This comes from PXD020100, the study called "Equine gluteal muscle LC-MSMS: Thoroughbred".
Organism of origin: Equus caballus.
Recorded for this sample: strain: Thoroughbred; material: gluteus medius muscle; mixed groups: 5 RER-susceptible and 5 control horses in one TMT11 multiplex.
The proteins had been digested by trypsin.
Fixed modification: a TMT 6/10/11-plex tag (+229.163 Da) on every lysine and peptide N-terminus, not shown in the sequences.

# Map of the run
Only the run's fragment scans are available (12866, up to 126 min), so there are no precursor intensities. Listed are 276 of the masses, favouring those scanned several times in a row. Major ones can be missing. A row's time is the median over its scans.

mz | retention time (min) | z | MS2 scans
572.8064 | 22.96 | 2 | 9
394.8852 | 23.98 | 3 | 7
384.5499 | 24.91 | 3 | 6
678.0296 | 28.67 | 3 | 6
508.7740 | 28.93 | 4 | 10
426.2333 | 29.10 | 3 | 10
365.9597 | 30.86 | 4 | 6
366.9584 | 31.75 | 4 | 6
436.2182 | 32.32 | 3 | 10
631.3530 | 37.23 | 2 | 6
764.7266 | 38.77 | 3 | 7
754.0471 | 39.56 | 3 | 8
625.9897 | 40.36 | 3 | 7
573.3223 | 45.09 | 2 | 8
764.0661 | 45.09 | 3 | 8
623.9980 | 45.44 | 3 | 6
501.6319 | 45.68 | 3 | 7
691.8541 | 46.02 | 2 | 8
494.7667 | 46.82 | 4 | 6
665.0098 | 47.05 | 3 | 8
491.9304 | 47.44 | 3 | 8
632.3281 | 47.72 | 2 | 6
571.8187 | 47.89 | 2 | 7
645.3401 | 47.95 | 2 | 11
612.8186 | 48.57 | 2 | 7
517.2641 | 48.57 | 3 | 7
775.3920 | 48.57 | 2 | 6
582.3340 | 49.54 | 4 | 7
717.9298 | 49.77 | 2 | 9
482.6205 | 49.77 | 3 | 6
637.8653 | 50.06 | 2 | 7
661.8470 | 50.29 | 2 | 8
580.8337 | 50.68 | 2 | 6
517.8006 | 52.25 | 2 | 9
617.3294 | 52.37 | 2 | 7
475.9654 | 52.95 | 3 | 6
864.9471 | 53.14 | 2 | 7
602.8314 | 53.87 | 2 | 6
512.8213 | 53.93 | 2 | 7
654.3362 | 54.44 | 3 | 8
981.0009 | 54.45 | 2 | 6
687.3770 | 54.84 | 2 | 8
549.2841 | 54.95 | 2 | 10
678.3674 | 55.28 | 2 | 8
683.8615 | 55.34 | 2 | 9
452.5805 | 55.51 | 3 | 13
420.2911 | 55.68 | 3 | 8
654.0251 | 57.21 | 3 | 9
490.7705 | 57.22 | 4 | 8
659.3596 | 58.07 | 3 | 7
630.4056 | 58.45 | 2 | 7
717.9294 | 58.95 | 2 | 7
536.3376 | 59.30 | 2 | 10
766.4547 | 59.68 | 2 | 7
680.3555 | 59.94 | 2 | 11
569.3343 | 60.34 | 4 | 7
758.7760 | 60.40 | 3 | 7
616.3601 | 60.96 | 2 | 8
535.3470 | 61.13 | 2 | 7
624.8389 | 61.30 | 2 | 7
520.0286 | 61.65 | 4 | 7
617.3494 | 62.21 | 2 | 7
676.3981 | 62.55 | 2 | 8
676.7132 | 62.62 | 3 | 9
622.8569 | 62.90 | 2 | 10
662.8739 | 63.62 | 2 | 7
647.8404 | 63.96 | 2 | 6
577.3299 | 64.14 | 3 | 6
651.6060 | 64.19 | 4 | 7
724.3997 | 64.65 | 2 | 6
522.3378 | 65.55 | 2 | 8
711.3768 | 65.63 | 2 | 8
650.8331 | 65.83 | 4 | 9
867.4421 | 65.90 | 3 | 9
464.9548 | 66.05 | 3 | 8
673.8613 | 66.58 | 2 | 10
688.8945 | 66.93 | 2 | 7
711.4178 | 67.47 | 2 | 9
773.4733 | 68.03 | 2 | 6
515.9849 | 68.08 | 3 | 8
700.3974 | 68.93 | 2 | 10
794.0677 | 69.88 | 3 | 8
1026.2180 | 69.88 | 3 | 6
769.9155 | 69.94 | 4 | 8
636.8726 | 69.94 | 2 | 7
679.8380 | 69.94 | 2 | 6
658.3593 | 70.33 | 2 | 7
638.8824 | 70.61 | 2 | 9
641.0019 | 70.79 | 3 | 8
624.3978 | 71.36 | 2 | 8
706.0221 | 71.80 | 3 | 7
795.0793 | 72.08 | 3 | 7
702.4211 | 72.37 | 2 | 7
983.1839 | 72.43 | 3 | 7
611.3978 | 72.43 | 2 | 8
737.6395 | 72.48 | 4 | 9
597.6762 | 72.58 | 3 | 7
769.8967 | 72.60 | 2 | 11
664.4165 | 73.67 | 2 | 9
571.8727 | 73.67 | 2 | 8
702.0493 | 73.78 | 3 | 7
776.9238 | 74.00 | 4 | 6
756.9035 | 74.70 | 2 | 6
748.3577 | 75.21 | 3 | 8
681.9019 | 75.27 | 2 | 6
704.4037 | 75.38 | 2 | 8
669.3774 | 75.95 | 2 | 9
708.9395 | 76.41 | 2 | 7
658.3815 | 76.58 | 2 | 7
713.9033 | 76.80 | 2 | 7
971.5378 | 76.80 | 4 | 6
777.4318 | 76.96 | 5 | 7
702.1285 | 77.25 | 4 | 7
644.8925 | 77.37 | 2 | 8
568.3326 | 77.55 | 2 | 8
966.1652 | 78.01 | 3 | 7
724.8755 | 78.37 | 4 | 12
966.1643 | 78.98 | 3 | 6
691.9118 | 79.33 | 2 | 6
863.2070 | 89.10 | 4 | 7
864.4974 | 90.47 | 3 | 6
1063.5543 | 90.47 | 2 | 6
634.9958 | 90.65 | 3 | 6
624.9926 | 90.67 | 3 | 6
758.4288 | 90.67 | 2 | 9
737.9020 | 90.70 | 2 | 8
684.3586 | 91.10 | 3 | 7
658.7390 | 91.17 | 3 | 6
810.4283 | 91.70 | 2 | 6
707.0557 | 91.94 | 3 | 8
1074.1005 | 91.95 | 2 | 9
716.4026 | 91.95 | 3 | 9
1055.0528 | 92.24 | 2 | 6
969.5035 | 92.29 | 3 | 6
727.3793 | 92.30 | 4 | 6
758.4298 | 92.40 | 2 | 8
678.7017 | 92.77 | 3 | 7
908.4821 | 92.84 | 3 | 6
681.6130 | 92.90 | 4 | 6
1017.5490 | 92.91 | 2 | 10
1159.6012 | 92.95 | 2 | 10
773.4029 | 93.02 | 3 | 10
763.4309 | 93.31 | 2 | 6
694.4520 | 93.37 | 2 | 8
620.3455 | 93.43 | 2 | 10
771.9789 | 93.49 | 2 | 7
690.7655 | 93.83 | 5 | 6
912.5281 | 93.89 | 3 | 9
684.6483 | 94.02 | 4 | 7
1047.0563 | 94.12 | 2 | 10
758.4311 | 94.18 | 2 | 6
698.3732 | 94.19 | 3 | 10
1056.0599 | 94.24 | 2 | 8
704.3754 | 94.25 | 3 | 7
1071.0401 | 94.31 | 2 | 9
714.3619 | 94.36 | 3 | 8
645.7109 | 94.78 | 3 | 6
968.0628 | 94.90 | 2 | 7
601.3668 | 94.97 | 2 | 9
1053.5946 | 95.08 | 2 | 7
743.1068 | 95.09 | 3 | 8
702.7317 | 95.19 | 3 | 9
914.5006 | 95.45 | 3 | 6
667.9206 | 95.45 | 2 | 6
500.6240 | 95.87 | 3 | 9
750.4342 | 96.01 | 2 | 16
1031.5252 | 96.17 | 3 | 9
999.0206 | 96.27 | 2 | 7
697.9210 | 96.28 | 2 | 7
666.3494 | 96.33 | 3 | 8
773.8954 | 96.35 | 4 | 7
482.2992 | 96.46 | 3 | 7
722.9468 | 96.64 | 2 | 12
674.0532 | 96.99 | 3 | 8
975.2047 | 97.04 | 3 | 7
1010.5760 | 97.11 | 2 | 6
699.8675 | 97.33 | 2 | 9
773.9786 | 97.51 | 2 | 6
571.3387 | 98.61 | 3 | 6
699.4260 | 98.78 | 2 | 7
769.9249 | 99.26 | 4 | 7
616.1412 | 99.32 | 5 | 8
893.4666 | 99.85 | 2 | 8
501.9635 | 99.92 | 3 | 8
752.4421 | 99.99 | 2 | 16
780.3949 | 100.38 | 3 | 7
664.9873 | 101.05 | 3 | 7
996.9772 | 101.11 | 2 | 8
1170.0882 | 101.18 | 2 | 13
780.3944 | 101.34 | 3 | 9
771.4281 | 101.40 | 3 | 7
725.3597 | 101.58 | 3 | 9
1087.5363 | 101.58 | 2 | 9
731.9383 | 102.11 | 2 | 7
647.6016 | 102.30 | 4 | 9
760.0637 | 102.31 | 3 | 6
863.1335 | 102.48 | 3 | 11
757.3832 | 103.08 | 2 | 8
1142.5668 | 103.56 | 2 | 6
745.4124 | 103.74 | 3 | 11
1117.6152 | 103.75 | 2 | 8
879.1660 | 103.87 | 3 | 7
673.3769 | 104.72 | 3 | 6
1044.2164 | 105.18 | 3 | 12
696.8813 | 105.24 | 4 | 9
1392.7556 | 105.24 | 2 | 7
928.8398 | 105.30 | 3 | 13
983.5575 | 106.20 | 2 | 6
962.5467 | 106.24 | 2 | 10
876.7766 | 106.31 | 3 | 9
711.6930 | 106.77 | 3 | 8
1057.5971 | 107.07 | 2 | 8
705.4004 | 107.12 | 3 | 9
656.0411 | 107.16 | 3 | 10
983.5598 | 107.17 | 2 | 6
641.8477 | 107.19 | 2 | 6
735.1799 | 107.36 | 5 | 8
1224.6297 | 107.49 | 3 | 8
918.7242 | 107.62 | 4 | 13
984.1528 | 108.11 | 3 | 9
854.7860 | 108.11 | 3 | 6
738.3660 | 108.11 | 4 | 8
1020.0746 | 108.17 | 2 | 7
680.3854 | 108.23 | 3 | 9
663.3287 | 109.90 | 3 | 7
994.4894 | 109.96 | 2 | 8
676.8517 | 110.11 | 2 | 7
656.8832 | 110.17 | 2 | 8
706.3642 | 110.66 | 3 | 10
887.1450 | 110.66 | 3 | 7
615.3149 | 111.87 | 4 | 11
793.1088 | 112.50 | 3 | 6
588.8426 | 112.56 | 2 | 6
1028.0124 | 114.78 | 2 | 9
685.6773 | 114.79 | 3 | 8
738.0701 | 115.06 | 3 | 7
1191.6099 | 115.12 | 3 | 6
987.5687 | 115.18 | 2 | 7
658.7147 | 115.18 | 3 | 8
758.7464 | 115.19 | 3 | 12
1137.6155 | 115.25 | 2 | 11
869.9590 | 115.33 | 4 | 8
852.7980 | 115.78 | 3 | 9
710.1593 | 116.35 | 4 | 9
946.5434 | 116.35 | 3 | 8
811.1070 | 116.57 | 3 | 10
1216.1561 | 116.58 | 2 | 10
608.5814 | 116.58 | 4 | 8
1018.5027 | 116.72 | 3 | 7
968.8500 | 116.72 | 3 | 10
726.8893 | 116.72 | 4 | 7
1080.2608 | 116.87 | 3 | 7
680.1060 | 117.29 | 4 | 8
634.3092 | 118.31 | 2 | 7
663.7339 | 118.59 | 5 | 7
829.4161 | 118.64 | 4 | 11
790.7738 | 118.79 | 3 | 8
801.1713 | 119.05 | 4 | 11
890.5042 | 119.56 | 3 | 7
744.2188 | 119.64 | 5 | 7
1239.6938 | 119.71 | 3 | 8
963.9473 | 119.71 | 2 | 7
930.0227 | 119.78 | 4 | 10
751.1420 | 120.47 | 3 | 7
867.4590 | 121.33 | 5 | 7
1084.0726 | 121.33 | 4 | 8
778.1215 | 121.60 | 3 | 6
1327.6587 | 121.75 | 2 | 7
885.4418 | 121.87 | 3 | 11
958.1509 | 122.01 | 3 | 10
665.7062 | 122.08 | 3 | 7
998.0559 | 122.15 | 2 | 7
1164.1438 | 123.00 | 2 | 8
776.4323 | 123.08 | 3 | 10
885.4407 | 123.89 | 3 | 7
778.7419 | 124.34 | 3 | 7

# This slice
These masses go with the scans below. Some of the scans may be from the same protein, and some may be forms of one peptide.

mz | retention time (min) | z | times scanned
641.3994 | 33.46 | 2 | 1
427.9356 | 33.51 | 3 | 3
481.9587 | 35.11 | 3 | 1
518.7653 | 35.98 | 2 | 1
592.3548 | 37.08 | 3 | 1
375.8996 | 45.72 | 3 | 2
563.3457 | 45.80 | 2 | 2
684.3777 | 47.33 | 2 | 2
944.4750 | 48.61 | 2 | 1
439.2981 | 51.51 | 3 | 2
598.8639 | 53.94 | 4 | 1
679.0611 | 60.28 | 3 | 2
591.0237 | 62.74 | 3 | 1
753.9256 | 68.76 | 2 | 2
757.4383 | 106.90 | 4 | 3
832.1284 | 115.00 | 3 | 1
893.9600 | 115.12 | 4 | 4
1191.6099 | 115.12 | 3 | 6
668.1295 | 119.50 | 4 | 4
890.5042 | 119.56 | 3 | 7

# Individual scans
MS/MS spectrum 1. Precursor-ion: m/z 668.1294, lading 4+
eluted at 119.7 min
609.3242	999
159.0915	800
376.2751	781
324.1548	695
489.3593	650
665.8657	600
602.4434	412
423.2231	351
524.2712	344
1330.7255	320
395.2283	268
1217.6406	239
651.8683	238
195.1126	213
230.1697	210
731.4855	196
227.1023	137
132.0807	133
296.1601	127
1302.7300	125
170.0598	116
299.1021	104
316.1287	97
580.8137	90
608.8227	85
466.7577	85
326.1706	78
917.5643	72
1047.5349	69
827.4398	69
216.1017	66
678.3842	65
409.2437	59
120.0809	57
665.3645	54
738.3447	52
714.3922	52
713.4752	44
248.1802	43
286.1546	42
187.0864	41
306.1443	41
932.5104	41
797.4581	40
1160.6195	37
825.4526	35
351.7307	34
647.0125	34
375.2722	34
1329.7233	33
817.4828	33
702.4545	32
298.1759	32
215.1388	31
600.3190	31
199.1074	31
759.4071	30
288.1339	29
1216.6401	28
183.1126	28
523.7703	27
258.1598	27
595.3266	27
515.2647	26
Likeliest peptide: KDDDDLGIPPEVWELLK (99%)
From: Myosin-binding protein C, fast-type (MYBPC2, A0A9L0SFH1)
Identified fragments: y1 +K (376.2751), y2 +L (489.3593), y3 +L (602.4434), y4 +E (731.4855), y5 +W (917.5643), b2 +KD (702.4545), b2²⁺ (351.7307), b3 +D (817.4828), b3²⁺ (409.2437), b4 +D (932.5104), b4²⁺ (466.7577), b5 +D (1047.5349), b5²⁺ (524.2712), b6 +L (1160.6195), b6²⁺ (580.8137), b7 +G (1217.6406), b7²⁺ (609.3242), b8 +I (1330.7255), b8²⁺ (665.8657), b9²⁺ +P (714.3922), b11²⁺ +PE (827.4398), y4-H2O (713.4752), b5-H2O²⁺ (515.2647), b7-H2O²⁺ (600.3190), a8 (1302.7300), internal PP (195.1126), internal PE-CO (199.1074), internal PE (227.1023), internal VW-CO (258.1598), internal VW (286.1546), internal WE-CO (288.1339), internal PPE-H2O (306.1443), internal WE (316.1287), internal PPE (324.1548), internal PEV (326.1706), internal PPEV (423.2231), internal PPEVWE (738.3447), imm(W) (159.0915), cleaved tag (230.1697)

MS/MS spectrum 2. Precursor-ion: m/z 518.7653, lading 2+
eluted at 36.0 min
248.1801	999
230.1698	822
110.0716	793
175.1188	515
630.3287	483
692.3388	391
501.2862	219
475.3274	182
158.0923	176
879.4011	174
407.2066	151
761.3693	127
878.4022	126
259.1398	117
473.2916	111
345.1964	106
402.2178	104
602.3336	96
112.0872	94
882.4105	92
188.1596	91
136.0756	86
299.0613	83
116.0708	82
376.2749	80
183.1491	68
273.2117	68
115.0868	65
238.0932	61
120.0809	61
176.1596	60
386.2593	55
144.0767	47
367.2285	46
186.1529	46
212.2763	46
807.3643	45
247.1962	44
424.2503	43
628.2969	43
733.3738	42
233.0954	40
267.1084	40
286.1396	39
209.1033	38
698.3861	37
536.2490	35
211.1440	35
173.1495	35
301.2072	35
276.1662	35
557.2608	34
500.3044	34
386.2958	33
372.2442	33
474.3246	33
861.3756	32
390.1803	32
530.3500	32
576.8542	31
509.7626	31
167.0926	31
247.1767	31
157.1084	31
Likeliest peptide: DGVEMTR (99%)
From: Myosin-binding protein C, fast-type (MYBPC2, A0A9L0SFH1)
Identified fragments: y1 +R (175.1188), y2 +T (276.1662), y3 +M (407.2066), y4 +E (536.2490), y6 +GV (692.3388), b1 +D (345.1964), b2 +G (402.2178), b3 +V (501.2862), b4 +E (630.3287), b5 +M (761.3693), y1-H2O (157.1084), y1-NH3 (158.0923), y2-NH3 (259.1398), y3-NH3 (390.1803), a3 (473.2916), a4 (602.3336), a5 (733.3738), prec-H2O²⁺ (509.7626), internal GVE (286.1396), imm(R-NH3) (112.0872), cleaved tag (230.1698)

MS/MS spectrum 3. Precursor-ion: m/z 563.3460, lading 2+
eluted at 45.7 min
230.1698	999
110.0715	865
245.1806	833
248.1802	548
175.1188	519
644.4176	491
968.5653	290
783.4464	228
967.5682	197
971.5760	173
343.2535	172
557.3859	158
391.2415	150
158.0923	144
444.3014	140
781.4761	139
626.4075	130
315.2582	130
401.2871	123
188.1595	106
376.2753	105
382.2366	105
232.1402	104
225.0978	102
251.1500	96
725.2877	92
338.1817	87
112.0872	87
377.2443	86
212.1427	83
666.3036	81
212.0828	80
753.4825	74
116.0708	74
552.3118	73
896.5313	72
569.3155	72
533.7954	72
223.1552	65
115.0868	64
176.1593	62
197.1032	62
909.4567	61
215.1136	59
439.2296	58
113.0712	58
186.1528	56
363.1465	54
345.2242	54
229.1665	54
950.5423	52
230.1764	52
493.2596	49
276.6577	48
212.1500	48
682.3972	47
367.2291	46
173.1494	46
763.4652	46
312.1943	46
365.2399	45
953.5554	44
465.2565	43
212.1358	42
Likeliest peptide: ITISHIGR (99%)
From: Myosin-binding protein C, fast-type (MYBPC2, A0A9L0SFH1)
Identified fragments: y1 +R (175.1188), y2 +G (232.1402), y3 +I (345.2242), y5 +SH (569.3155), y6 +I (682.3972), y7 +T (783.4464), b1 +I (343.2535), b2 +T (444.3014), b3 +I (557.3859), b4 +S (644.4176), b5 +H (781.4761), b5²⁺ (391.2415), y1-NH3 (158.0923), y2-NH3 (215.1136), y4-NH3 (465.2565), b4-H2O (626.4075), b5-H2O (763.4652), b5-H2O²⁺ (382.2366), a1 (315.2582), a5 (753.4825), internal SH-CO (197.1032), internal HI-CO (223.1552), internal SH (225.0978), internal HI (251.1500), internal ISH (338.1817), internal TISH (439.2296), imm(H) (110.0715), imm(R-NH3) (112.0872), cleaved tag (230.1698)

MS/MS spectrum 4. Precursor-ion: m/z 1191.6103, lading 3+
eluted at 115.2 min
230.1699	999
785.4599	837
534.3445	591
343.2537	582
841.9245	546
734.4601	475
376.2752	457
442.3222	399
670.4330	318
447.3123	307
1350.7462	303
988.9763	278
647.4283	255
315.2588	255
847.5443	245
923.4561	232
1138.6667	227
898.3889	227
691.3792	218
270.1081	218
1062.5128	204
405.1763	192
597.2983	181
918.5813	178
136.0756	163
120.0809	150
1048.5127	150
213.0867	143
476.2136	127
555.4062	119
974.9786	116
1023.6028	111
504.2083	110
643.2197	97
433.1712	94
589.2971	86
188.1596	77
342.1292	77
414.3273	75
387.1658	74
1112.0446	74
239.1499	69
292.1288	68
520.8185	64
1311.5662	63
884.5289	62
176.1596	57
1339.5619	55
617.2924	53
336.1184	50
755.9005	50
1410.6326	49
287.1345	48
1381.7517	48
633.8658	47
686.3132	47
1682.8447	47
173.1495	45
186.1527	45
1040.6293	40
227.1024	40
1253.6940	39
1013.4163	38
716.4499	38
Likeliest peptide: LVIDDVRPEDEGDYMFVPDGYALSLSAK (99%)
From: Myosin-binding protein C, fast-type (MYBPC2, A0A9L0SFH1)
Identified fragments: y1 +K (376.2752), y2 +A (447.3123), y3 +S (534.3445), y4 +L (647.4283), y5 +S (734.4601), y6 +L (847.5443), y7 +A (918.5813), y9 +GY (1138.6667), y10 +D (1253.6940), y11 +P (1350.7462), b1 +L (343.2537), b2 +V (442.3222), b3 +I (555.4062), b4 +D (670.4330), b5 +D (785.4599), b6 +V (884.5289), b7 +R (1040.6293), b7²⁺ (520.8185), b9²⁺ +PE (633.8658), b10 +D (1381.7517), b10²⁺ (691.3792), b11²⁺ +E (755.9005), b13 +GD (1682.8447), b13²⁺ (841.9245), b14²⁺ +Y (923.4561), b15²⁺ +M (988.9763), b16²⁺ +F (1062.5128), b17²⁺ +V (1112.0446), y5-H2O (716.4499), b7-NH3 (1023.6028), a1 (315.2588), a2 (414.3273), internal PD (213.0867), internal PE (227.1024), internal PDG (270.1081), internal GYA (292.1288), internal GDY (336.1184), internal PED (342.1292), internal PDGY (433.1712), internal PDGYA (504.2083), internal PDGYAL (617.2924), internal PEDEGD (643.2197), imm(F) (120.0809), imm(Y) (136.0756), cleaved tag (230.1699)

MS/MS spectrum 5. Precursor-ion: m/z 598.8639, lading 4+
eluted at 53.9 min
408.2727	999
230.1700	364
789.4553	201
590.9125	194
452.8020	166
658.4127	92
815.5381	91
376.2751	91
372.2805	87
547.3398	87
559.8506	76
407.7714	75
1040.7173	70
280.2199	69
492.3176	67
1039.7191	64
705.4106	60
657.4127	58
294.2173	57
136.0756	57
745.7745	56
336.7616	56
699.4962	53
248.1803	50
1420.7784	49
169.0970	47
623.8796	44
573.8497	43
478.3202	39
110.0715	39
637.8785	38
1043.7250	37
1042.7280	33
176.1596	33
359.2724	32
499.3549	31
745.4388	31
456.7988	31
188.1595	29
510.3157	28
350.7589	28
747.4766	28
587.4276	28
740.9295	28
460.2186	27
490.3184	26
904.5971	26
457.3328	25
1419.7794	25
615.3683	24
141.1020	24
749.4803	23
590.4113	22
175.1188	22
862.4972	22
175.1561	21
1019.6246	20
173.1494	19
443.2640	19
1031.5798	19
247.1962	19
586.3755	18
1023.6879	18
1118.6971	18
Likeliest peptide: KLDPAYQVDKGNK (99%)
From: Myosin-binding protein C, fast-type (MYBPC2, A0A9L0SFH1)
Identified fragments: y1 +K (376.2751), y2 +N (490.3184), y3 +G (547.3398), y4 +K (904.5971), y4²⁺ (452.8020), y5 +D (1019.6246), y5²⁺ (510.3157), y6 +V (1118.6971), y6²⁺ (559.8506), y7²⁺ +Q (623.8796), y8²⁺ +Y (705.4106), y9²⁺ +A (740.9295), y10²⁺ +P (789.4553), b1 +K (587.4276), b1²⁺ (294.2173), b2²⁺ +L (350.7589), b3 +D (815.5381), b3²⁺ (408.2727), b4²⁺ +P (456.7988), b5²⁺ +A (492.3176), b6²⁺ +Y (573.8497), b7²⁺ +Q (637.8785), y7-NH3²⁺ (615.3683), internal PA-CO (141.1020), internal PA (169.0970), internal PAYQ (460.2186), imm(Y) (136.0756), cleaved tag (230.1700)

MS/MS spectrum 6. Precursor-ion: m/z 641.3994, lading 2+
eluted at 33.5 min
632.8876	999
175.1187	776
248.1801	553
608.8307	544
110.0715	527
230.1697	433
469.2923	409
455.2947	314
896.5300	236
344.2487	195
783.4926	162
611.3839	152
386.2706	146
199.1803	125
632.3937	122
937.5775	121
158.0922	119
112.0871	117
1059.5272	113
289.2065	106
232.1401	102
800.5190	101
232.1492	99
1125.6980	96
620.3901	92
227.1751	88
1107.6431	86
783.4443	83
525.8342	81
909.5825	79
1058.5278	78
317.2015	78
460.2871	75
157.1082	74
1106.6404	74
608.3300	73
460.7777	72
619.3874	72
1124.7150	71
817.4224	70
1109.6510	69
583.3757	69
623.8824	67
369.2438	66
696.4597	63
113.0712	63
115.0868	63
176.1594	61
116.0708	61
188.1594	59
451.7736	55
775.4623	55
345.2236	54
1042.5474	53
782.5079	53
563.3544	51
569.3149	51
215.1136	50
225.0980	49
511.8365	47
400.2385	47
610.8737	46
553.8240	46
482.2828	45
Compared with scan 3, this peptide measures about 156.11 Da heavier. Recurring here: that scan's y1, y2, y3, y5 and y7. Moved by the same mass, divided by the ion's charge: scan 3's b4 to 800.5190 (b5 here), b5 to 937.5775 (b6 here), b5²⁺ to 469.2923 (b6²⁺ here).
Likeliest peptide: RITISHIGR (99%)
From: Myosin-binding protein C, fast-type (MYBPC2, A0A9L0SFH1)
Identified fragments: y1 +R (175.1187), y2 +G (232.1401), y3 +I (345.2236), y4 +H (482.2828), y5 +S (569.3149), y7 +TI (783.4443), y8 +I (896.5300), b1 +R (386.2706), b5 (800.5190), b6 +H (937.5775), b6²⁺ (469.2923), b7²⁺ +I (525.8342), y1-H2O (157.1082), y1-NH3 (158.0922), y2-NH3 (215.1136), b3-NH3 (583.3757), b4-NH3 (696.4597), b5-H2O (782.5079), b5-NH3 (783.4926), b6-H2O²⁺ (460.2871), b6-NH3²⁺ (460.7777), a6 (909.5825), prec-H2O²⁺ (632.3937), prec-NH3²⁺ (632.8876), internal SH (225.0980), imm(H) (110.0715), imm(R-NH3) (112.0871), cleaved tag (230.1697)

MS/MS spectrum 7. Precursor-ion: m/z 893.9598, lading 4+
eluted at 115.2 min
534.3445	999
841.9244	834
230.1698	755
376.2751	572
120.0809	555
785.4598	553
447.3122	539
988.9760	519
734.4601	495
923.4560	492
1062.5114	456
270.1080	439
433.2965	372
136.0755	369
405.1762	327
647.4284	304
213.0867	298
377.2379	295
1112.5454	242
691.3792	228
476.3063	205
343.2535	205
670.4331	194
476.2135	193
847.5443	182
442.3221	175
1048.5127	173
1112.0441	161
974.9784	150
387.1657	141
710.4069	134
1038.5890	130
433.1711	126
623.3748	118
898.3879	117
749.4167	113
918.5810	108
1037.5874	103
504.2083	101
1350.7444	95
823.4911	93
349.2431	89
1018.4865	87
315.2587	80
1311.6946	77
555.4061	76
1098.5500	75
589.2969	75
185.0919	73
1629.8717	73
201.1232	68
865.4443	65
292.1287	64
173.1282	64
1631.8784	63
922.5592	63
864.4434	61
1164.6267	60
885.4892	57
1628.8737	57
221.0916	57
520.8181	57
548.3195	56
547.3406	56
The same neutral mass as scan 4, at another charge and at about the same time. The peaks in common include scan 4's y1, y2, y3, y4, y5, y6, y7 and y11.
Likeliest peptide: LVIDDVRPEDEGDYMFVPDGYALSLSAK (99%)
From: Myosin-binding protein C, fast-type (MYBPC2, A0A9L0SFH1)
Identified fragments: y1 +K (376.2751), y2 +A (447.3122), y3 +S (534.3445), y4 +L (647.4284), y5 +S (734.4601), y6 +L (847.5443), y7 +A (918.5810), y11 (1350.7444), b1 +L (343.2535), b2 +V (442.3221), b3 +I (555.4061), b4 +D (670.4331), b5 +D (785.4598), b7²⁺ +VR (520.8181), b10²⁺ +PED (691.3792), b13²⁺ +EGD (841.9244), b14²⁺ +Y (923.4560), b15²⁺ +M (988.9760), b16²⁺ +F (1062.5114), b17²⁺ +V (1112.0441), a1 (315.2587), internal LS-CO (173.1282), internal PD-CO (185.0919), internal LS (201.1232), internal PD (213.0867), internal GY (221.0916), internal PDG (270.1080), internal GYA (292.1287), internal PDGY (433.1711), internal PDGYA (504.2083), imm(F) (120.0809), imm(Y) (136.0755), cleaved tag (230.1698), b17²⁺+i (1112.5454)

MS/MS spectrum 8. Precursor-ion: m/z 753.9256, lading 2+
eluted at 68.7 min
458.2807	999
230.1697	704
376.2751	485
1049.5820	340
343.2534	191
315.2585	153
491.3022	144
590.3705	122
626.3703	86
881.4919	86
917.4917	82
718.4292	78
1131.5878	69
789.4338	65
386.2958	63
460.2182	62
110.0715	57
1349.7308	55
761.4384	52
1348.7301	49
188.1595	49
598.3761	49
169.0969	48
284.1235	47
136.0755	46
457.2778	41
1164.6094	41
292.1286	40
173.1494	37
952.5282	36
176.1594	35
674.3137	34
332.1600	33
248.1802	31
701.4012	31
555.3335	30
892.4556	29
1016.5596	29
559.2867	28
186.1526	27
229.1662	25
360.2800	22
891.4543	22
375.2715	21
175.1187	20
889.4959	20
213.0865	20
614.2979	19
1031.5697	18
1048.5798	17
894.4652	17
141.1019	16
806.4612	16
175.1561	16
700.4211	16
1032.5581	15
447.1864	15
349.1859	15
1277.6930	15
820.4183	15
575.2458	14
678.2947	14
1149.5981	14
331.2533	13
Likeliest peptide: LDPAYQVDK (99%)
From: Myosin-binding protein C, fast-type (MYBPC2, A0A9L0SFH1)
Identified fragments: y1 +K (376.2751), y2 +D (491.3022), y3 +V (590.3705), y4 +Q (718.4292), y5 +Y (881.4919), y6 +A (952.5282), y7 +P (1049.5820), y8 +D (1164.6094), b1 +L (343.2534), b2 +D (458.2807), b3 +P (555.3335), b4 +A (626.3703), b5 +Y (789.4338), b6 +Q (917.4917), b7 +V (1016.5596), b8 +D (1131.5878), y4-H2O (700.4211), y4-NH3 (701.4012), y7-H2O (1031.5697), y7-NH3 (1032.5581), a1 (315.2585), a4 (598.3761), a5 (761.4384), a6 (889.4959), internal PA-CO (141.1019), internal PA (169.0969), internal DP (213.0865), internal DPA (284.1235), internal YQ (292.1286), internal PAY (332.1600), internal DPAY (447.1864), internal PAYQ (460.2182), internal PAYQV (559.2867), internal PAYQVD (674.3137), imm(Y) (136.0755), cleaved tag (230.1697)

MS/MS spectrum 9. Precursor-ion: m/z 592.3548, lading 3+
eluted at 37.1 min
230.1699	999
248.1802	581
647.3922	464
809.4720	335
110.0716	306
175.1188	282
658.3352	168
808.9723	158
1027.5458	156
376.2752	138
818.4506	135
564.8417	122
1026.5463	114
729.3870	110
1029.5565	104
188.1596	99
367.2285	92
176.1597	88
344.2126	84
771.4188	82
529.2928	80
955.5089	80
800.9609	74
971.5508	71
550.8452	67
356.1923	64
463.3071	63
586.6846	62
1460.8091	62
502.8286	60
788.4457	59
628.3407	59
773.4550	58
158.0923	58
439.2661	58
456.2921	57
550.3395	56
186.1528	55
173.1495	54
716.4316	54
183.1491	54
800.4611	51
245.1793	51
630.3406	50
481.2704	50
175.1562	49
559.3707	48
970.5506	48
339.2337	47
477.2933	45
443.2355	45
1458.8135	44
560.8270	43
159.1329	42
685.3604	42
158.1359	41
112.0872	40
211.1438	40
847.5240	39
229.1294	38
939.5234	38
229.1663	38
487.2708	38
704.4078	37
Likeliest peptide: NGQEIKPSSK (99%)
From: Myosin-binding protein C, fast-type (MYBPC2, A0A9L0SFH1)
Identified fragments: y1 +K (376.2752), y2 +S (463.3071), y3 +S (550.3395), y4 +P (647.3922), y5²⁺ +K (502.8286), y6²⁺ +I (559.3707), y9²⁺ +GQE (716.4316), b1 +N (344.2126), b3 +GQ (529.2928), b4 +E (658.3352), b5 +I (771.4188), b6²⁺ +K (564.8417), a4 (630.3406), prec-NH3³⁺ (586.6846), cleaved tag (230.1699)

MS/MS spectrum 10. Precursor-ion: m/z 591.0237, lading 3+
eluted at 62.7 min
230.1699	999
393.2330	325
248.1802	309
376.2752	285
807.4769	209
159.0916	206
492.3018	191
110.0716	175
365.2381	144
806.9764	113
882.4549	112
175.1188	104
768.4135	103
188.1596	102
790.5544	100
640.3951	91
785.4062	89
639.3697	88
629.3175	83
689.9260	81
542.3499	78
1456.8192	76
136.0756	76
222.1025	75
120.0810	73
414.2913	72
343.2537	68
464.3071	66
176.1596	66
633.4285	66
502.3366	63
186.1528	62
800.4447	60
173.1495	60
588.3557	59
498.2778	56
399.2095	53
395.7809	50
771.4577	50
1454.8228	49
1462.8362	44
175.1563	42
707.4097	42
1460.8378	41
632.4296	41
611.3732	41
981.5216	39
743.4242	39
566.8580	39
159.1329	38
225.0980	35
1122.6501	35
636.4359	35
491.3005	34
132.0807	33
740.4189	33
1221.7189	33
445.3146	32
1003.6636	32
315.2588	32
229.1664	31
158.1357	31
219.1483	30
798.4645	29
Likeliest peptide: YVFENVGKK (99%)
From: Myosin-binding protein C, fast-type (MYBPC2, A0A9L0SFH1)
Identified fragments: y1 +K (376.2752), y3 +GK (790.5544), y3²⁺ (395.7809), y4²⁺ +V (445.3146), y5 +N (1003.6636), y5²⁺ (502.3366), y6²⁺ +E (566.8580), y7²⁺ +F (640.3951), y8²⁺ +V (689.9260), b1 +Y (393.2330), b2 +V (492.3018), b3 +F (639.3697), b4 +E (768.4135), b5 +N (882.4549), b6 +V (981.5216), a1 (365.2381), a2 (464.3071), a3 (611.3732), a4 (740.4189), imm(F) (120.0810), imm(Y) (136.0756), cleaved tag (230.1699)
Apparently also in the isolation window: LAQSNGWGVMVSHR/3 at m/z 590.98, with y1 (175.1188), y3 (399.2095), b2 (414.2913), y4 (498.2778), b3 (542.3499), y5 (629.3175), b5 (743.4242), y7 (785.4062), b6 (800.4447)

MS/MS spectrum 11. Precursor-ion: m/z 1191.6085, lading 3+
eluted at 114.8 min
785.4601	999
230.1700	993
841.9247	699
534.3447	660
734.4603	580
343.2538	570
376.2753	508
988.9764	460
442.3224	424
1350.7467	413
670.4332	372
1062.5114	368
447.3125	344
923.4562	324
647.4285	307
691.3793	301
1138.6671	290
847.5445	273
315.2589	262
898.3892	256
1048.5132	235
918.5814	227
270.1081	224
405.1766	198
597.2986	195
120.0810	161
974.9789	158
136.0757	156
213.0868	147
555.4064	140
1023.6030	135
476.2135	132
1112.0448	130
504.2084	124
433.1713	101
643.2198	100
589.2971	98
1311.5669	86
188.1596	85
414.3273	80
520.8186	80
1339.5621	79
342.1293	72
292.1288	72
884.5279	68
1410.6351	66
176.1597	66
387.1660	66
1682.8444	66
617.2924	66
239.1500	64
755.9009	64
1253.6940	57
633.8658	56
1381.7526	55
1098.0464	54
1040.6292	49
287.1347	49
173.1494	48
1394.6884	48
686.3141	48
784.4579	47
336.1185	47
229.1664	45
The same precursor as scan 4 and at about the same time. Shared peaks include scan 4's y3, y4, y5, y6, y7, y9, y10 and y11.
Likeliest peptide: LVIDDVRPEDEGDYMFVPDGYALSLSAK (99%)
From: Myosin-binding protein C, fast-type (MYBPC2, A0A9L0SFH1)
Identified fragments: y1 +K (376.2753), y2 +A (447.3125), y3 +S (534.3447), y4 +L (647.4285), y5 +S (734.4603), y6 +L (847.5445), y7 +A (918.5814), y9 +GY (1138.6671), y10 +D (1253.6940), y11 +P (1350.7467), y23²⁺ (1394.6884), b1 +L (343.2538), b2 +V (442.3224), b3 +I (555.4064), b4 +D (670.4332), b5 +D (785.4601), b6 +V (884.5279), b7 +R (1040.6292), b7²⁺ (520.8186), b9²⁺ +PE (633.8658), b10 +D (1381.7526), b10²⁺ (691.3793), b11²⁺ +E (755.9009), b13 +GD (1682.8444), b13²⁺ (841.9247), b14²⁺ +Y (923.4562), b15²⁺ +M (988.9764), b16²⁺ +F (1062.5114), b17²⁺ +V (1112.0448), b7-NH3 (1023.6030), a1 (315.2589), a2 (414.3273), internal PD (213.0868), internal PDG (270.1081), internal GYA (292.1288), internal GDY (336.1185), internal PED (342.1293), internal PDGY (433.1713), internal PDGYA (504.2084), internal PDGYAL (617.2924), internal PEDEGD (643.2198), imm(F) (120.0810), imm(Y) (136.0757), cleaved tag (230.1700)

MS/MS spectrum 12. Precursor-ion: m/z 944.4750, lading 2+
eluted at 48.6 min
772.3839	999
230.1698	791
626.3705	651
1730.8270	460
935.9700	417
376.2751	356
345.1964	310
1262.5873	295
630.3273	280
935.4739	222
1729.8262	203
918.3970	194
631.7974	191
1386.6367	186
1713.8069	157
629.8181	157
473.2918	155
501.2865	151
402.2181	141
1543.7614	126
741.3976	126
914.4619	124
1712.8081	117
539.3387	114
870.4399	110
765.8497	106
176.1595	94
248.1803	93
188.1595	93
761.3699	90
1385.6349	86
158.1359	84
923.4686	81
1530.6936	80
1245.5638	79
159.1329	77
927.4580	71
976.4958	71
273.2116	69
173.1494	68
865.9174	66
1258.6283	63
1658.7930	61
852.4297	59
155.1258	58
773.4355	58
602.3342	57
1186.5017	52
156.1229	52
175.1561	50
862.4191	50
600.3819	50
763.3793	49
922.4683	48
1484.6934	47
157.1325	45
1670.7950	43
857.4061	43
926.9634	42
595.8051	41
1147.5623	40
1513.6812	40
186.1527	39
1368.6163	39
Compared with scan 2, this peptide measures about 851.42 Da heavier. Recurring here: that scan's b1, b2, b3, b4 and b5. Moved by the same mass: scan 2's y3 to 1258.6283 (y8 here), y6 to 1543.7614 (y11 here).
Likeliest peptide: DGVEMTREDSYK (99%)
From: Myosin-binding protein C, fast-type (MYBPC2, A0A9L0SFH1)
Identified fragments: y1 +K (376.2751), y2 +Y (539.3387), y3 +S (626.3705), y4 +D (741.3976), y5 +E (870.4399), y8 +MTR (1258.6283), y8²⁺ (629.8181), y11 +GVE (1543.7614), y11²⁺ (772.3839), b1 +D (345.1964), b2 +G (402.2181), b3 +V (501.2865), b4 +E (630.3273), b5 +M (761.3699), b6 +T (862.4191), b8 +RE (1147.5623), b9 +D (1262.5873), b9²⁺ (631.7974), y5-H2O (852.4297), y11-H2O²⁺ (763.3793), b9-NH3 (1245.5638), a3 (473.2918), a4 (602.3342), prec-H2O²⁺ (935.4739), prec-NH3²⁺ (935.9700), cleaved tag (230.1698)

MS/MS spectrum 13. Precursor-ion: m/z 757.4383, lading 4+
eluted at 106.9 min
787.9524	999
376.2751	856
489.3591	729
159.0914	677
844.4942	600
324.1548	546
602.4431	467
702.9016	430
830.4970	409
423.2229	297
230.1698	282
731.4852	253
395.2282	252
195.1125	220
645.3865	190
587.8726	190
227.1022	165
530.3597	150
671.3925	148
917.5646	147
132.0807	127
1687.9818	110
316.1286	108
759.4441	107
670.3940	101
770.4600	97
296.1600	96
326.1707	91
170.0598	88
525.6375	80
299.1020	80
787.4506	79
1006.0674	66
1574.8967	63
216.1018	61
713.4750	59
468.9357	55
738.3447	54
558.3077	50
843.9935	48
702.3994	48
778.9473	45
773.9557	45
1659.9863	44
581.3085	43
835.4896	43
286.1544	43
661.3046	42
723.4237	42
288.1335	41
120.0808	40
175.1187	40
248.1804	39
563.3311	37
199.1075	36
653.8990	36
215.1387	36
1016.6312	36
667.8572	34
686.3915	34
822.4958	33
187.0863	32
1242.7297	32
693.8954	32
Compared with scan 1, the neutral mass is about 357.24 Da heavier. The peaks in common include that scan's y1, y2, y3, y4 and y5. Moved by the same mass, divided by the ion's charge: scan 1's b2²⁺ to 530.3597 (b3²⁺ here), b3²⁺ to 587.8726 (b4²⁺ here), b4²⁺ to 645.3865 (b5²⁺ here), b5²⁺ to 702.9016 (b6²⁺ here), b6²⁺ to 759.4441 (b7²⁺ here).
Likeliest peptide: KKDDDDLGIPPEVWELLK (99%)
From: Myosin-binding protein C, fast-type (MYBPC2, A0A9L0SFH1)
Identified fragments: y1 +K (376.2751), y2 +L (489.3591), y3 +L (602.4431), y4 +E (731.4852), y5 +W (917.5646), y6 +V (1016.6312), y8 +PE (1242.7297), y9²⁺ +P (670.3940), b3²⁺ +KKD (530.3597), b4²⁺ +D (587.8726), b5²⁺ +D (645.3865), b6²⁺ +D (702.9016), b6³⁺ (468.9357), b7²⁺ +L (759.4441), b8 +G (1574.8967), b8²⁺ (787.9524), b8³⁺ (525.6375), b9 +I (1687.9818), b9²⁺ (844.4942), b9³⁺ (563.3311), b12²⁺ +PPE (1006.0674), y4-H2O (713.4750), b6-H2O²⁺ (693.8954), b8-H2O²⁺ (778.9473), b9-H2O²⁺ (835.4896), a9 (1659.9863), internal PP (195.1125), internal PE-CO (199.1075), internal PE (227.1022), internal VW (286.1544), internal WE-CO (288.1335), internal WE (316.1286), internal PPE (324.1548), internal PEV (326.1707), internal PPEV (423.2229), internal PPEVWE (738.3447), imm(W) (159.0914), cleaved tag (230.1698)

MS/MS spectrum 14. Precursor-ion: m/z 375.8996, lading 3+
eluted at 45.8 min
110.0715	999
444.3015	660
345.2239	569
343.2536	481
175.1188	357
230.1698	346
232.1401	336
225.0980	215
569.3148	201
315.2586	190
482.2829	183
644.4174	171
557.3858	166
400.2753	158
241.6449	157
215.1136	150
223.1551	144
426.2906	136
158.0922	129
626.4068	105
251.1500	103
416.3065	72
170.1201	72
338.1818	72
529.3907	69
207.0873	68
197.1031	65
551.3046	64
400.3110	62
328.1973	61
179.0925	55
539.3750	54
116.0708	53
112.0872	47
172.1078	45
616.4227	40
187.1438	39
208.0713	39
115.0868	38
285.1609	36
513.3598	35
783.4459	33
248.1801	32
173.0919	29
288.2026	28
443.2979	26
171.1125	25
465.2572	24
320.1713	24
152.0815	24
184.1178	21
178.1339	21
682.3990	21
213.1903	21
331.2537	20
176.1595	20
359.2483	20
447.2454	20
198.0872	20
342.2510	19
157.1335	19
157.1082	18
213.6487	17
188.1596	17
Same neutral mass as scan 3, in a different charge state and at about the same time. The peaks in common include that scan's b3, b4, y1, y2, y3, y5, y6 and y7.
Likeliest peptide: ITISHIGR (99%)
From: Myosin-binding protein C, fast-type (MYBPC2, A0A9L0SFH1)
Identified fragments: y1 +R (175.1188), y2 +G (232.1401), y3 +I (345.2239), y4 +H (482.2829), y4²⁺ (241.6449), y5 +S (569.3148), y5²⁺ (285.1609), y6 +I (682.3990), y7 +T (783.4459), b1 +I (343.2536), b2 +T (444.3015), b3 +I (557.3858), b4 +S (644.4174), y1-H2O (157.1082), y1-NH3 (158.0922), y2-NH3 (215.1136), y3-NH3 (328.1973), y4-NH3 (465.2572), y5-H2O (551.3046), b2-H2O (426.2906), b3-H2O (539.3750), b4-H2O (626.4068), a1 (315.2586), a2 (416.3065), a3 (529.3907), a4 (616.4227), internal IG (171.1125), internal SH-CO (197.1031), internal SH-H2O (207.0873), internal HI-CO (223.1551), internal SH (225.0980), internal HI (251.1500), internal ISH-H2O (320.1713), internal ISH (338.1818), imm(H) (110.0715), imm(R-NH3) (112.0872), cleaved tag (230.1698)

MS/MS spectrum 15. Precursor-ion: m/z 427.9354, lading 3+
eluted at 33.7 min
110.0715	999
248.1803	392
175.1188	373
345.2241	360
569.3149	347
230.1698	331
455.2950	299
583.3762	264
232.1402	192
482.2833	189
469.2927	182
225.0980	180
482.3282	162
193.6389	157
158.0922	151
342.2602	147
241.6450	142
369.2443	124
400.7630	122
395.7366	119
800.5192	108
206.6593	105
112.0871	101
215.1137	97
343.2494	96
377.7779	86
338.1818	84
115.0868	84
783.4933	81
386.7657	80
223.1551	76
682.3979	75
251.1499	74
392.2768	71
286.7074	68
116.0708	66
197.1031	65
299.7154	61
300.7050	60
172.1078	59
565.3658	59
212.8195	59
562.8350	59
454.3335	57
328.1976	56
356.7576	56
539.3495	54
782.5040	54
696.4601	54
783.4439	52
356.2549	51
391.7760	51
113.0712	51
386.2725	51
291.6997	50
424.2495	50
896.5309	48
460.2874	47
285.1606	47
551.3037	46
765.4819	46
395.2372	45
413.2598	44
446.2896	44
The same neutral mass as scan 6, in a different charge state and at about the same time. The peaks in common include scan 6's b6²⁺, y1, y2, y3, y4, y5, y7 and y8.
Likeliest peptide: RITISHIGR (99%)
From: Myosin-binding protein C, fast-type (MYBPC2, A0A9L0SFH1)
Identified fragments: y1 +R (175.1188), y2 +G (232.1402), y3 +I (345.2241), y4 +H (482.2833), y4²⁺ (241.6450), y5 +S (569.3149), y5²⁺ (285.1606), y6 +I (682.3979), y7 +T (783.4439), y8 +I (896.5309), b1 +R (386.2725), b1²⁺ (193.6389), b3²⁺ +IT (300.7050), b5 +IS (800.5192), b5²⁺ (400.7630), b6²⁺ +H (469.2927), y1-NH3 (158.0922), y2-NH3 (215.1137), y3-NH3 (328.1976), y5-H2O (551.3037), b2-NH3 (482.3282), b3-NH3 (583.3762), b3-H2O²⁺ (291.6997), b4-NH3 (696.4601), b5-H2O (782.5040), b5-NH3 (783.4933), b6-H2O²⁺ (460.2874), internal SH-CO (197.1031), internal HI-CO (223.1551), internal SH (225.0980), internal HI (251.1499), internal ISH (338.1818), imm(H) (110.0715), imm(R-NH3) (112.0871), cleaved tag (230.1698)

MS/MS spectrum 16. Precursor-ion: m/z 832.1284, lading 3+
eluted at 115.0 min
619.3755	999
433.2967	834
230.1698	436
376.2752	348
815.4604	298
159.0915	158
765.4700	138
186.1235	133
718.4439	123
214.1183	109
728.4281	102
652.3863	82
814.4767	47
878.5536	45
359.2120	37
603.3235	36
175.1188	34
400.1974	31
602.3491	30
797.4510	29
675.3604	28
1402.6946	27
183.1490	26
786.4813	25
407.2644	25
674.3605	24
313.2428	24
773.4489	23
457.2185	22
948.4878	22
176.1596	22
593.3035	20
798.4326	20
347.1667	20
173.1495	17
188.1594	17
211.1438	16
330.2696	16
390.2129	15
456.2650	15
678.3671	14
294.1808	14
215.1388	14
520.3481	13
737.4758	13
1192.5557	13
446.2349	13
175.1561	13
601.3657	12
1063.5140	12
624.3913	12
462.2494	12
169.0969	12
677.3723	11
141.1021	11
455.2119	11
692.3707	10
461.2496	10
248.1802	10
Likeliest peptide: EPPVLIITPLEDQQVFVGDR (90%)
From: Myosin-binding protein C, fast-type (MYBPC2, A0A9L0SFH1)
Identified fragments: y1 +R (175.1188), y3 +GD (347.1667), y4 +V (446.2349), y5 +F (593.3035), y6 +V (692.3707), y8 +QQ (948.4878), y9 +D (1063.5140), y10 +E (1192.5557), y12 +PL (1402.6946), b1 +E (359.2120), b2 +P (456.2650), b4 +PV (652.3863), b5 +L (765.4700), b6 +I (878.5536), y6-H2O (674.3605), a4 (624.3913), a5 (737.4758), cleaved tag (230.1698)

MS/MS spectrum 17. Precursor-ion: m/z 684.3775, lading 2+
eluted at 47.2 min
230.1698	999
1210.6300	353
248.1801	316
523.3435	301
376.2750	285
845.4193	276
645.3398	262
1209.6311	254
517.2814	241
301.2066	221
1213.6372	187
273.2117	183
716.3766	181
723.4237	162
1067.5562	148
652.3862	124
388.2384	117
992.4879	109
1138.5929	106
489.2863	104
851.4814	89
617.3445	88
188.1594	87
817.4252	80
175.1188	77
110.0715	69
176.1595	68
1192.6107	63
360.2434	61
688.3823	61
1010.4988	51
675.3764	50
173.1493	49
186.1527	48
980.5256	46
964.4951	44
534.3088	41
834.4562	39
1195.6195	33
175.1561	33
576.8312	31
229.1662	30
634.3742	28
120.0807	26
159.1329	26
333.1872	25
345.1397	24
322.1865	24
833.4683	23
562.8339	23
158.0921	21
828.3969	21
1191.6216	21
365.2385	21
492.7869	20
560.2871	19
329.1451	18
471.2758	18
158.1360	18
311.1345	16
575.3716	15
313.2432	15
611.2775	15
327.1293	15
Likeliest peptide: ASEQAEFK (99%)
From: Myosin-binding protein C, fast-type (MYBPC2, A0A9L0SFH1)
Identified fragments: y1 +K (376.2750), y2 +F (523.3435), y3 +E (652.3862), y4 +A (723.4237), y5 +Q (851.4814), y6 +E (980.5256), y7 +S (1067.5562), b1 +A (301.2066), b2 +S (388.2384), b3 +E (517.2814), b4 +Q (645.3398), b5 +A (716.3766), b6 +E (845.4193), b7 +F (992.4879), y3-H2O (634.3742), y5-H2O (833.4683), y5-NH3 (834.4562), b6-NH3 (828.3969), a1 (273.2117), a2 (360.2434), a3 (489.2863), a4 (617.3445), a5 (688.3823), a6 (817.4252), a7 (964.4951), prec-H2O²⁺ (675.3764), internal EQA-H2O (311.1345), internal SEQ-H2O (327.1293), internal EQA (329.1451), internal SEQ (345.1397), imm(F) (120.0807), cleaved tag (230.1698)

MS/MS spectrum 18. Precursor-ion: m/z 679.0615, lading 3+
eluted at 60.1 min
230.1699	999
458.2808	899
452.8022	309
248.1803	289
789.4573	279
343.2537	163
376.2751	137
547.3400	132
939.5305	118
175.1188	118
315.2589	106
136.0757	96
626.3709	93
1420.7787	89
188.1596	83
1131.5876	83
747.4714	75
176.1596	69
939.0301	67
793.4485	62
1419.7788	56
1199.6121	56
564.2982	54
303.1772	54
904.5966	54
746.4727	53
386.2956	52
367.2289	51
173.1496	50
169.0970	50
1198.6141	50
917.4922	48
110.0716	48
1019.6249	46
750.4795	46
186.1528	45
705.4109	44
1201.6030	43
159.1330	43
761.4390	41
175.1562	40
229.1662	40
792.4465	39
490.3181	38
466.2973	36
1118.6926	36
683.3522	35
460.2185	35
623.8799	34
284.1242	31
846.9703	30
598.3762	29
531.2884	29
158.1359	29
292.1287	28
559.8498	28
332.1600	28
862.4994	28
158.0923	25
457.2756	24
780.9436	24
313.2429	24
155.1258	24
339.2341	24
Against scan 5, the neutral mass is about 357.26 Da lighter. Recurring here: that scan's y4, y4²⁺, y5, y6, y6²⁺, y7²⁺, y8²⁺ and y10²⁺. Moved by the same mass: that scan's b3 to 458.2808 (b2 here).
Likeliest peptide: LDPAYQVDKGNK (99%)
From: Myosin-binding protein C, fast-type (MYBPC2, A0A9L0SFH1)
Identified fragments: y1 +K (376.2751), y2 +N (490.3181), y3 +G (547.3400), y4 +K (904.5966), y4²⁺ (452.8022), y5 +D (1019.6249), y6 +V (1118.6926), y6²⁺ (559.8498), y7²⁺ +Q (623.8799), y8²⁺ +Y (705.4109), y10²⁺ +PA (789.4573), y11²⁺ +D (846.9703), b1 +L (343.2537), b2 +D (458.2808), b4 +PA (626.3709), b6 +YQ (917.4922), b8 +VD (1131.5876), y10-NH3²⁺ (780.9436), a1 (315.2589), a4 (598.3762), internal PA (169.0970), internal DPA (284.1242), internal YQ (292.1287), internal PAY (332.1600), internal PAYQ (460.2185), imm(Y) (136.0757), cleaved tag (230.1699)

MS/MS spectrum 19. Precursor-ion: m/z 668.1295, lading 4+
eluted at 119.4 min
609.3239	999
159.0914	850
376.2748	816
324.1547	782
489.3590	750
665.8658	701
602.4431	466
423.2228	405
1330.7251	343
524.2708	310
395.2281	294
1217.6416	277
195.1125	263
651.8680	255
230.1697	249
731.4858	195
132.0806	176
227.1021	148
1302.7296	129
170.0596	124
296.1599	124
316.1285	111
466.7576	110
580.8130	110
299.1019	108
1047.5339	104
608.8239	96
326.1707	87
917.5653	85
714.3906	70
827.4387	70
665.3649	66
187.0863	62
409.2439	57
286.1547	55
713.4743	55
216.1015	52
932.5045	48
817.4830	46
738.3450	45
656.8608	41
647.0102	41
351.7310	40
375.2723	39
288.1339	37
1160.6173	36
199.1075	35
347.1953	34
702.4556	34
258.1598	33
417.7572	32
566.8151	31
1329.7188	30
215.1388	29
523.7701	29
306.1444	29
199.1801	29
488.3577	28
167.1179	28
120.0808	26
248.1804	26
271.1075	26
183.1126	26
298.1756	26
The same precursor as scan 1 and at about the same time. Recurring here: that scan's b8²⁺, b9²⁺, b11²⁺, y1, y2, y3, y4 and y5.
Likeliest peptide: KDDDDLGIPPEVWELLK (99%)
From: Myosin-binding protein C, fast-type (MYBPC2, A0A9L0SFH1)
Identified fragments: y1 +K (376.2748), y2 +L (489.3590), y3 +L (602.4431), y4 +E (731.4858), y5 +W (917.5653), b2 +KD (702.4556), b2²⁺ (351.7310), b3 +D (817.4830), b3²⁺ (409.2439), b4 +D (932.5045), b4²⁺ (466.7576), b5 +D (1047.5339), b5²⁺ (524.2708), b6 +L (1160.6173), b6²⁺ (580.8130), b7 +G (1217.6416), b7²⁺ (609.3239), b8 +I (1330.7251), b8²⁺ (665.8658), b9²⁺ +P (714.3906), b11²⁺ +PE (827.4387), y4-H2O (713.4743), b8-H2O²⁺ (656.8608), a8 (1302.7296), internal PP-CO (167.1179), internal PP (195.1125), internal PE-CO (199.1075), internal PE (227.1021), internal VW-CO (258.1598), internal VW (286.1547), internal WE-CO (288.1339), internal PPE-H2O (306.1444), internal WE (316.1285), internal PPE (324.1547), internal PEV (326.1707), internal PPEV (423.2228), internal PPEVWE (738.3450), imm(W) (159.0914), cleaved tag (230.1697)

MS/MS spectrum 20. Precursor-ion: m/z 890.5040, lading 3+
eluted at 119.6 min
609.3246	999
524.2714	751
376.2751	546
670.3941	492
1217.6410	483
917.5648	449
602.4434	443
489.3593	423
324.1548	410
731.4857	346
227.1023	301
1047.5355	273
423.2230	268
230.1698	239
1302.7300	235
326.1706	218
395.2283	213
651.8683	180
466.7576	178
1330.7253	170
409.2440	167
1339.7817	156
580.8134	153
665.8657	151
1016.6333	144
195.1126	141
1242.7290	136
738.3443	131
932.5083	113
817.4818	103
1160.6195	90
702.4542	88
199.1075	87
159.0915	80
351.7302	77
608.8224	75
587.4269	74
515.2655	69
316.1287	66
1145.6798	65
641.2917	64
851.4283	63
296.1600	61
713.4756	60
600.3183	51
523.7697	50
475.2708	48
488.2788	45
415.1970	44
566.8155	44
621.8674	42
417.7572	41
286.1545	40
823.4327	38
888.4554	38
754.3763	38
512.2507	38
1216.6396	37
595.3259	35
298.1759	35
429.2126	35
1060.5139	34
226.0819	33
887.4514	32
Same neutral mass as scan 19, in a different charge state and at about the same time. Recurring here: scan 19's b7²⁺, b8, b8²⁺, y1, y2, y3, y4 and y5.
Likeliest peptide: KDDDDLGIPPEVWELLK (99%)
From: Myosin-binding protein C, fast-type (MYBPC2, A0A9L0SFH1)
Identified fragments: y1 +K (376.2751), y2 +L (489.3593), y3 +L (602.4434), y4 +E (731.4857), y5 +W (917.5648), y6 +V (1016.6333), y7 +E (1145.6798), y8 +P (1242.7290), y8²⁺ (621.8674), y9 +P (1339.7817), y9²⁺ (670.3941), b1 +K (587.4269), b2 +D (702.4542), b2²⁺ (351.7302), b3 +D (817.4818), b3²⁺ (409.2440), b4 +D (932.5083), b4²⁺ (466.7576), b5 +D (1047.5355), b5²⁺ (524.2714), b6 +L (1160.6195), b6²⁺ (580.8134), b7 +G (1217.6410), b7²⁺ (609.3246), b8 +I (1330.7253), b8²⁺ (665.8657), y4-H2O (713.4756), b5-H2O²⁺ (515.2655), b7-H2O²⁺ (600.3183), a8 (1302.7300), internal PP (195.1126), internal PE-CO (199.1075), internal PE (227.1023), internal VW (286.1545), internal WE (316.1287), internal PPE (324.1548), internal PEV (326.1706), internal EVW (415.1970), internal PPEV (423.2230), internal WEL (429.2126), internal PEVW (512.2507), internal PEVWE (641.2917), internal PPEVWE (738.3443), internal PEVWEL (754.3763), imm(W) (159.0915), cleaved tag (230.1698)

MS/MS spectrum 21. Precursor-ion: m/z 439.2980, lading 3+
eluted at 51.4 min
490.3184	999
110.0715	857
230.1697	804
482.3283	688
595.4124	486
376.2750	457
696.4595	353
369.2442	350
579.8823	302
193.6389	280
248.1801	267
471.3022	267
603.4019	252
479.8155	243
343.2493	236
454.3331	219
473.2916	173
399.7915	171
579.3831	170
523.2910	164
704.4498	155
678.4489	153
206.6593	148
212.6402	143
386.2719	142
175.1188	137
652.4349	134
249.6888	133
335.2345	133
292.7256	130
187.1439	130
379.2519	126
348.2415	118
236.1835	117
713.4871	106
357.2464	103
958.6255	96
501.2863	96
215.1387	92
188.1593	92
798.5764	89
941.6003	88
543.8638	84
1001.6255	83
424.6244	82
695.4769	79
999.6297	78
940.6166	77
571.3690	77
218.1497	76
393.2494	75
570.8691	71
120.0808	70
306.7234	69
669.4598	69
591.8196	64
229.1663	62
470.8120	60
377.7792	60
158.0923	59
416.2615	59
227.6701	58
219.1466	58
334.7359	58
Likeliest peptide: RILTINK (99%)
From: Myosin-binding protein C, fast-type (MYBPC2, A0A9L0SFH1)
Identified fragments: y1 +K (376.2750), y2 +N (490.3184), y3 +I (603.4019), y4 +T (704.4498), b1 +R (386.2719), b1²⁺ (193.6389), b3²⁺ +IL (306.7234), b4 +T (713.4871), b4²⁺ (357.2464), b6 +IN (940.6166), b6²⁺ (470.8120), y2-NH3 (473.2916), b2-NH3 (482.3283), b3-NH3 (595.4124), b4-H2O (695.4769), b4-NH3 (696.4595), b4-H2O²⁺ (348.2415), cleaved tag (230.1697)

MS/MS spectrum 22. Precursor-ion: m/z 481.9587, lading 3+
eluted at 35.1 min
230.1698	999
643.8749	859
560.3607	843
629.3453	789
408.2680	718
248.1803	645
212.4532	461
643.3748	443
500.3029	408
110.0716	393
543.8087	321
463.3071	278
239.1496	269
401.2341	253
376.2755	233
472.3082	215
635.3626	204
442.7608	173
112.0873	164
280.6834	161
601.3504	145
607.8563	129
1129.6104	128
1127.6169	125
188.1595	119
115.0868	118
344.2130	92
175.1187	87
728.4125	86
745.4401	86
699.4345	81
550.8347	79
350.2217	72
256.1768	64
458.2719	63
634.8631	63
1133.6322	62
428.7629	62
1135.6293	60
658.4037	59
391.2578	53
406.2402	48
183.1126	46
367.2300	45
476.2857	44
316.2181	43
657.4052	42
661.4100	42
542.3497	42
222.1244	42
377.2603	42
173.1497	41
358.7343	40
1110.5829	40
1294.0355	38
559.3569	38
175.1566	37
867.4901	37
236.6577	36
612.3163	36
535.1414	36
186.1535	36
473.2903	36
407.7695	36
Likeliest peptide: NGVEVRPSK (99%)
From: Myosin-binding protein C, fast-type (MYBPC2, A0A9L0SFH1)
Identified fragments: y1 +K (376.2755), y2 +S (463.3071), y3 +P (560.3607), y3²⁺ (280.6834), y4²⁺ +R (358.7343), y5²⁺ +V (408.2680), y8²⁺ +GVE (550.8347), b1 +N (344.2130), b2 +G (401.2341), b3 +V (500.3029), b4 +E (629.3453), b5 +V (728.4125), b6²⁺ +R (442.7608), y3-H2O (542.3497), y4-NH3 (699.4345), y4-NH3²⁺ (350.2217), b4-NH3 (612.3163), b6-NH3 (867.4901), a1 (316.2181), a3 (472.3082), a4 (601.3504), prec-NH3³⁺ (476.2857), internal VR (256.1768), imm(R-NH3) (112.0873), cleaved tag (230.1698)

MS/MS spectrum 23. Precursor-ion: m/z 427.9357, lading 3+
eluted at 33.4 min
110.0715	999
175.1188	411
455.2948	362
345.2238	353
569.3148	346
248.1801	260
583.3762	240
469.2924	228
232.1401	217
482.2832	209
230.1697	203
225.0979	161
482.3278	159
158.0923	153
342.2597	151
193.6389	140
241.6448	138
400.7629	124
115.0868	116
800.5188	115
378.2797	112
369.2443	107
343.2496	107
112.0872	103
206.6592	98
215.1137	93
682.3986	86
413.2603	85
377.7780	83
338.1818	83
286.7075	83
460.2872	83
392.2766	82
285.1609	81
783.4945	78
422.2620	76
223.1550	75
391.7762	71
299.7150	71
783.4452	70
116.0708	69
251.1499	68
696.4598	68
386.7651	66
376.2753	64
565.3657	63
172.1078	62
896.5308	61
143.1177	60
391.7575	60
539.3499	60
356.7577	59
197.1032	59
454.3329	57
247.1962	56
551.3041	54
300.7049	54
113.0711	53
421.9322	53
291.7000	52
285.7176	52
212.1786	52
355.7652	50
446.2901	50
The same precursor as scan 15 and at about the same time. Recurring here: that scan's y3, y4, y4²⁺, y5, y5²⁺, y6, y7 and y8.
Likeliest peptide: RITISHIGR (99%)
From: Myosin-binding protein C, fast-type (MYBPC2, A0A9L0SFH1)
Identified fragments: y1 +R (175.1188), y2 +G (232.1401), y3 +I (345.2238), y4 +H (482.2832), y4²⁺ (241.6448), y5 +S (569.3148), y5²⁺ (285.1609), y6 +I (682.3986), y7 +T (783.4452), y8 +I (896.5308), b1²⁺ +R (193.6389), b3²⁺ +IT (300.7049), b5 +IS (800.5188), b5²⁺ (400.7629), b6²⁺ +H (469.2924), y1-NH3 (158.0923), y2-NH3 (215.1137), y5-H2O (551.3041), b2-NH3 (482.3278), b3-NH3 (583.3762), b3-H2O²⁺ (291.7000), b4-NH3 (696.4598), b5-NH3 (783.4945), b5-H2O²⁺ (391.7575), b6-H2O²⁺ (460.2872), prec-H2O³⁺ (421.9322), prec-NH3³⁺ (422.2620), internal SH-CO (197.1032), internal HI-CO (223.1550), internal SH (225.0979), internal HI (251.1499), internal ISH (338.1818), imm(H) (110.0715), imm(R-NH3) (112.0872), cleaved tag (230.1697)

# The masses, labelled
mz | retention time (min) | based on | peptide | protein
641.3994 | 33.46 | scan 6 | RITISHIGR | MYBPC2
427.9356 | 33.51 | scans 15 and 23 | RITISHIGR | MYBPC2
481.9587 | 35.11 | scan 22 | NGVEVRPSK | MYBPC2
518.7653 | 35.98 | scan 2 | DGVEMTR | MYBPC2
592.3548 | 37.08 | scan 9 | NGQEIKPSSK | MYBPC2
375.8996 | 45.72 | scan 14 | ITISHIGR | MYBPC2
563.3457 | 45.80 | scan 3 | ITISHIGR | MYBPC2
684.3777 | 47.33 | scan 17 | ASEQAEFK | MYBPC2
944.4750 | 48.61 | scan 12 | DGVEMTREDSYK | MYBPC2
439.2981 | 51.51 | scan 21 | RILTINK | MYBPC2
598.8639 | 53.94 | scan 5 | KLDPAYQVDKGNK | MYBPC2
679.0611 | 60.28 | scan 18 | LDPAYQVDKGNK | MYBPC2
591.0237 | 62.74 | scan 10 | YVFENVGKK | MYBPC2
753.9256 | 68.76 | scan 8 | LDPAYQVDK | MYBPC2
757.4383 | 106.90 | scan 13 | KKDDDDLGIPPEVWELLK | MYBPC2
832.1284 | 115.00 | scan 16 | EPPVLIITPLEDQQVFVGDR | MYBPC2
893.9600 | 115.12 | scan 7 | LVIDDVRPEDEGDYMFVPDGYALSLSAK | MYBPC2
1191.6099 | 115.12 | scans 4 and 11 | LVIDDVRPEDEGDYMFVPDGYALSLSAK | MYBPC2
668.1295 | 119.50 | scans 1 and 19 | KDDDDLGIPPEVWELLK | MYBPC2
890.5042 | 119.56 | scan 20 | KDDDDLGIPPEVWELLK | MYBPC2

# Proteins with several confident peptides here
- Scans 1, 2, 3, 4, 5, 6, 7, 8, 9, 10, 11, 12, 13, 14, 15, 16, 17, 18, 19, 20, 21, 22 and 23: 16 peptides of Myosin-binding protein C, fast-type (MYBPC2, A0A9L0SFH1). These scans cover residues 244-261, 303-315, 334-359, 385-404, 423-434, 494-501, 516-533 and 537-564 of its 1183 residues.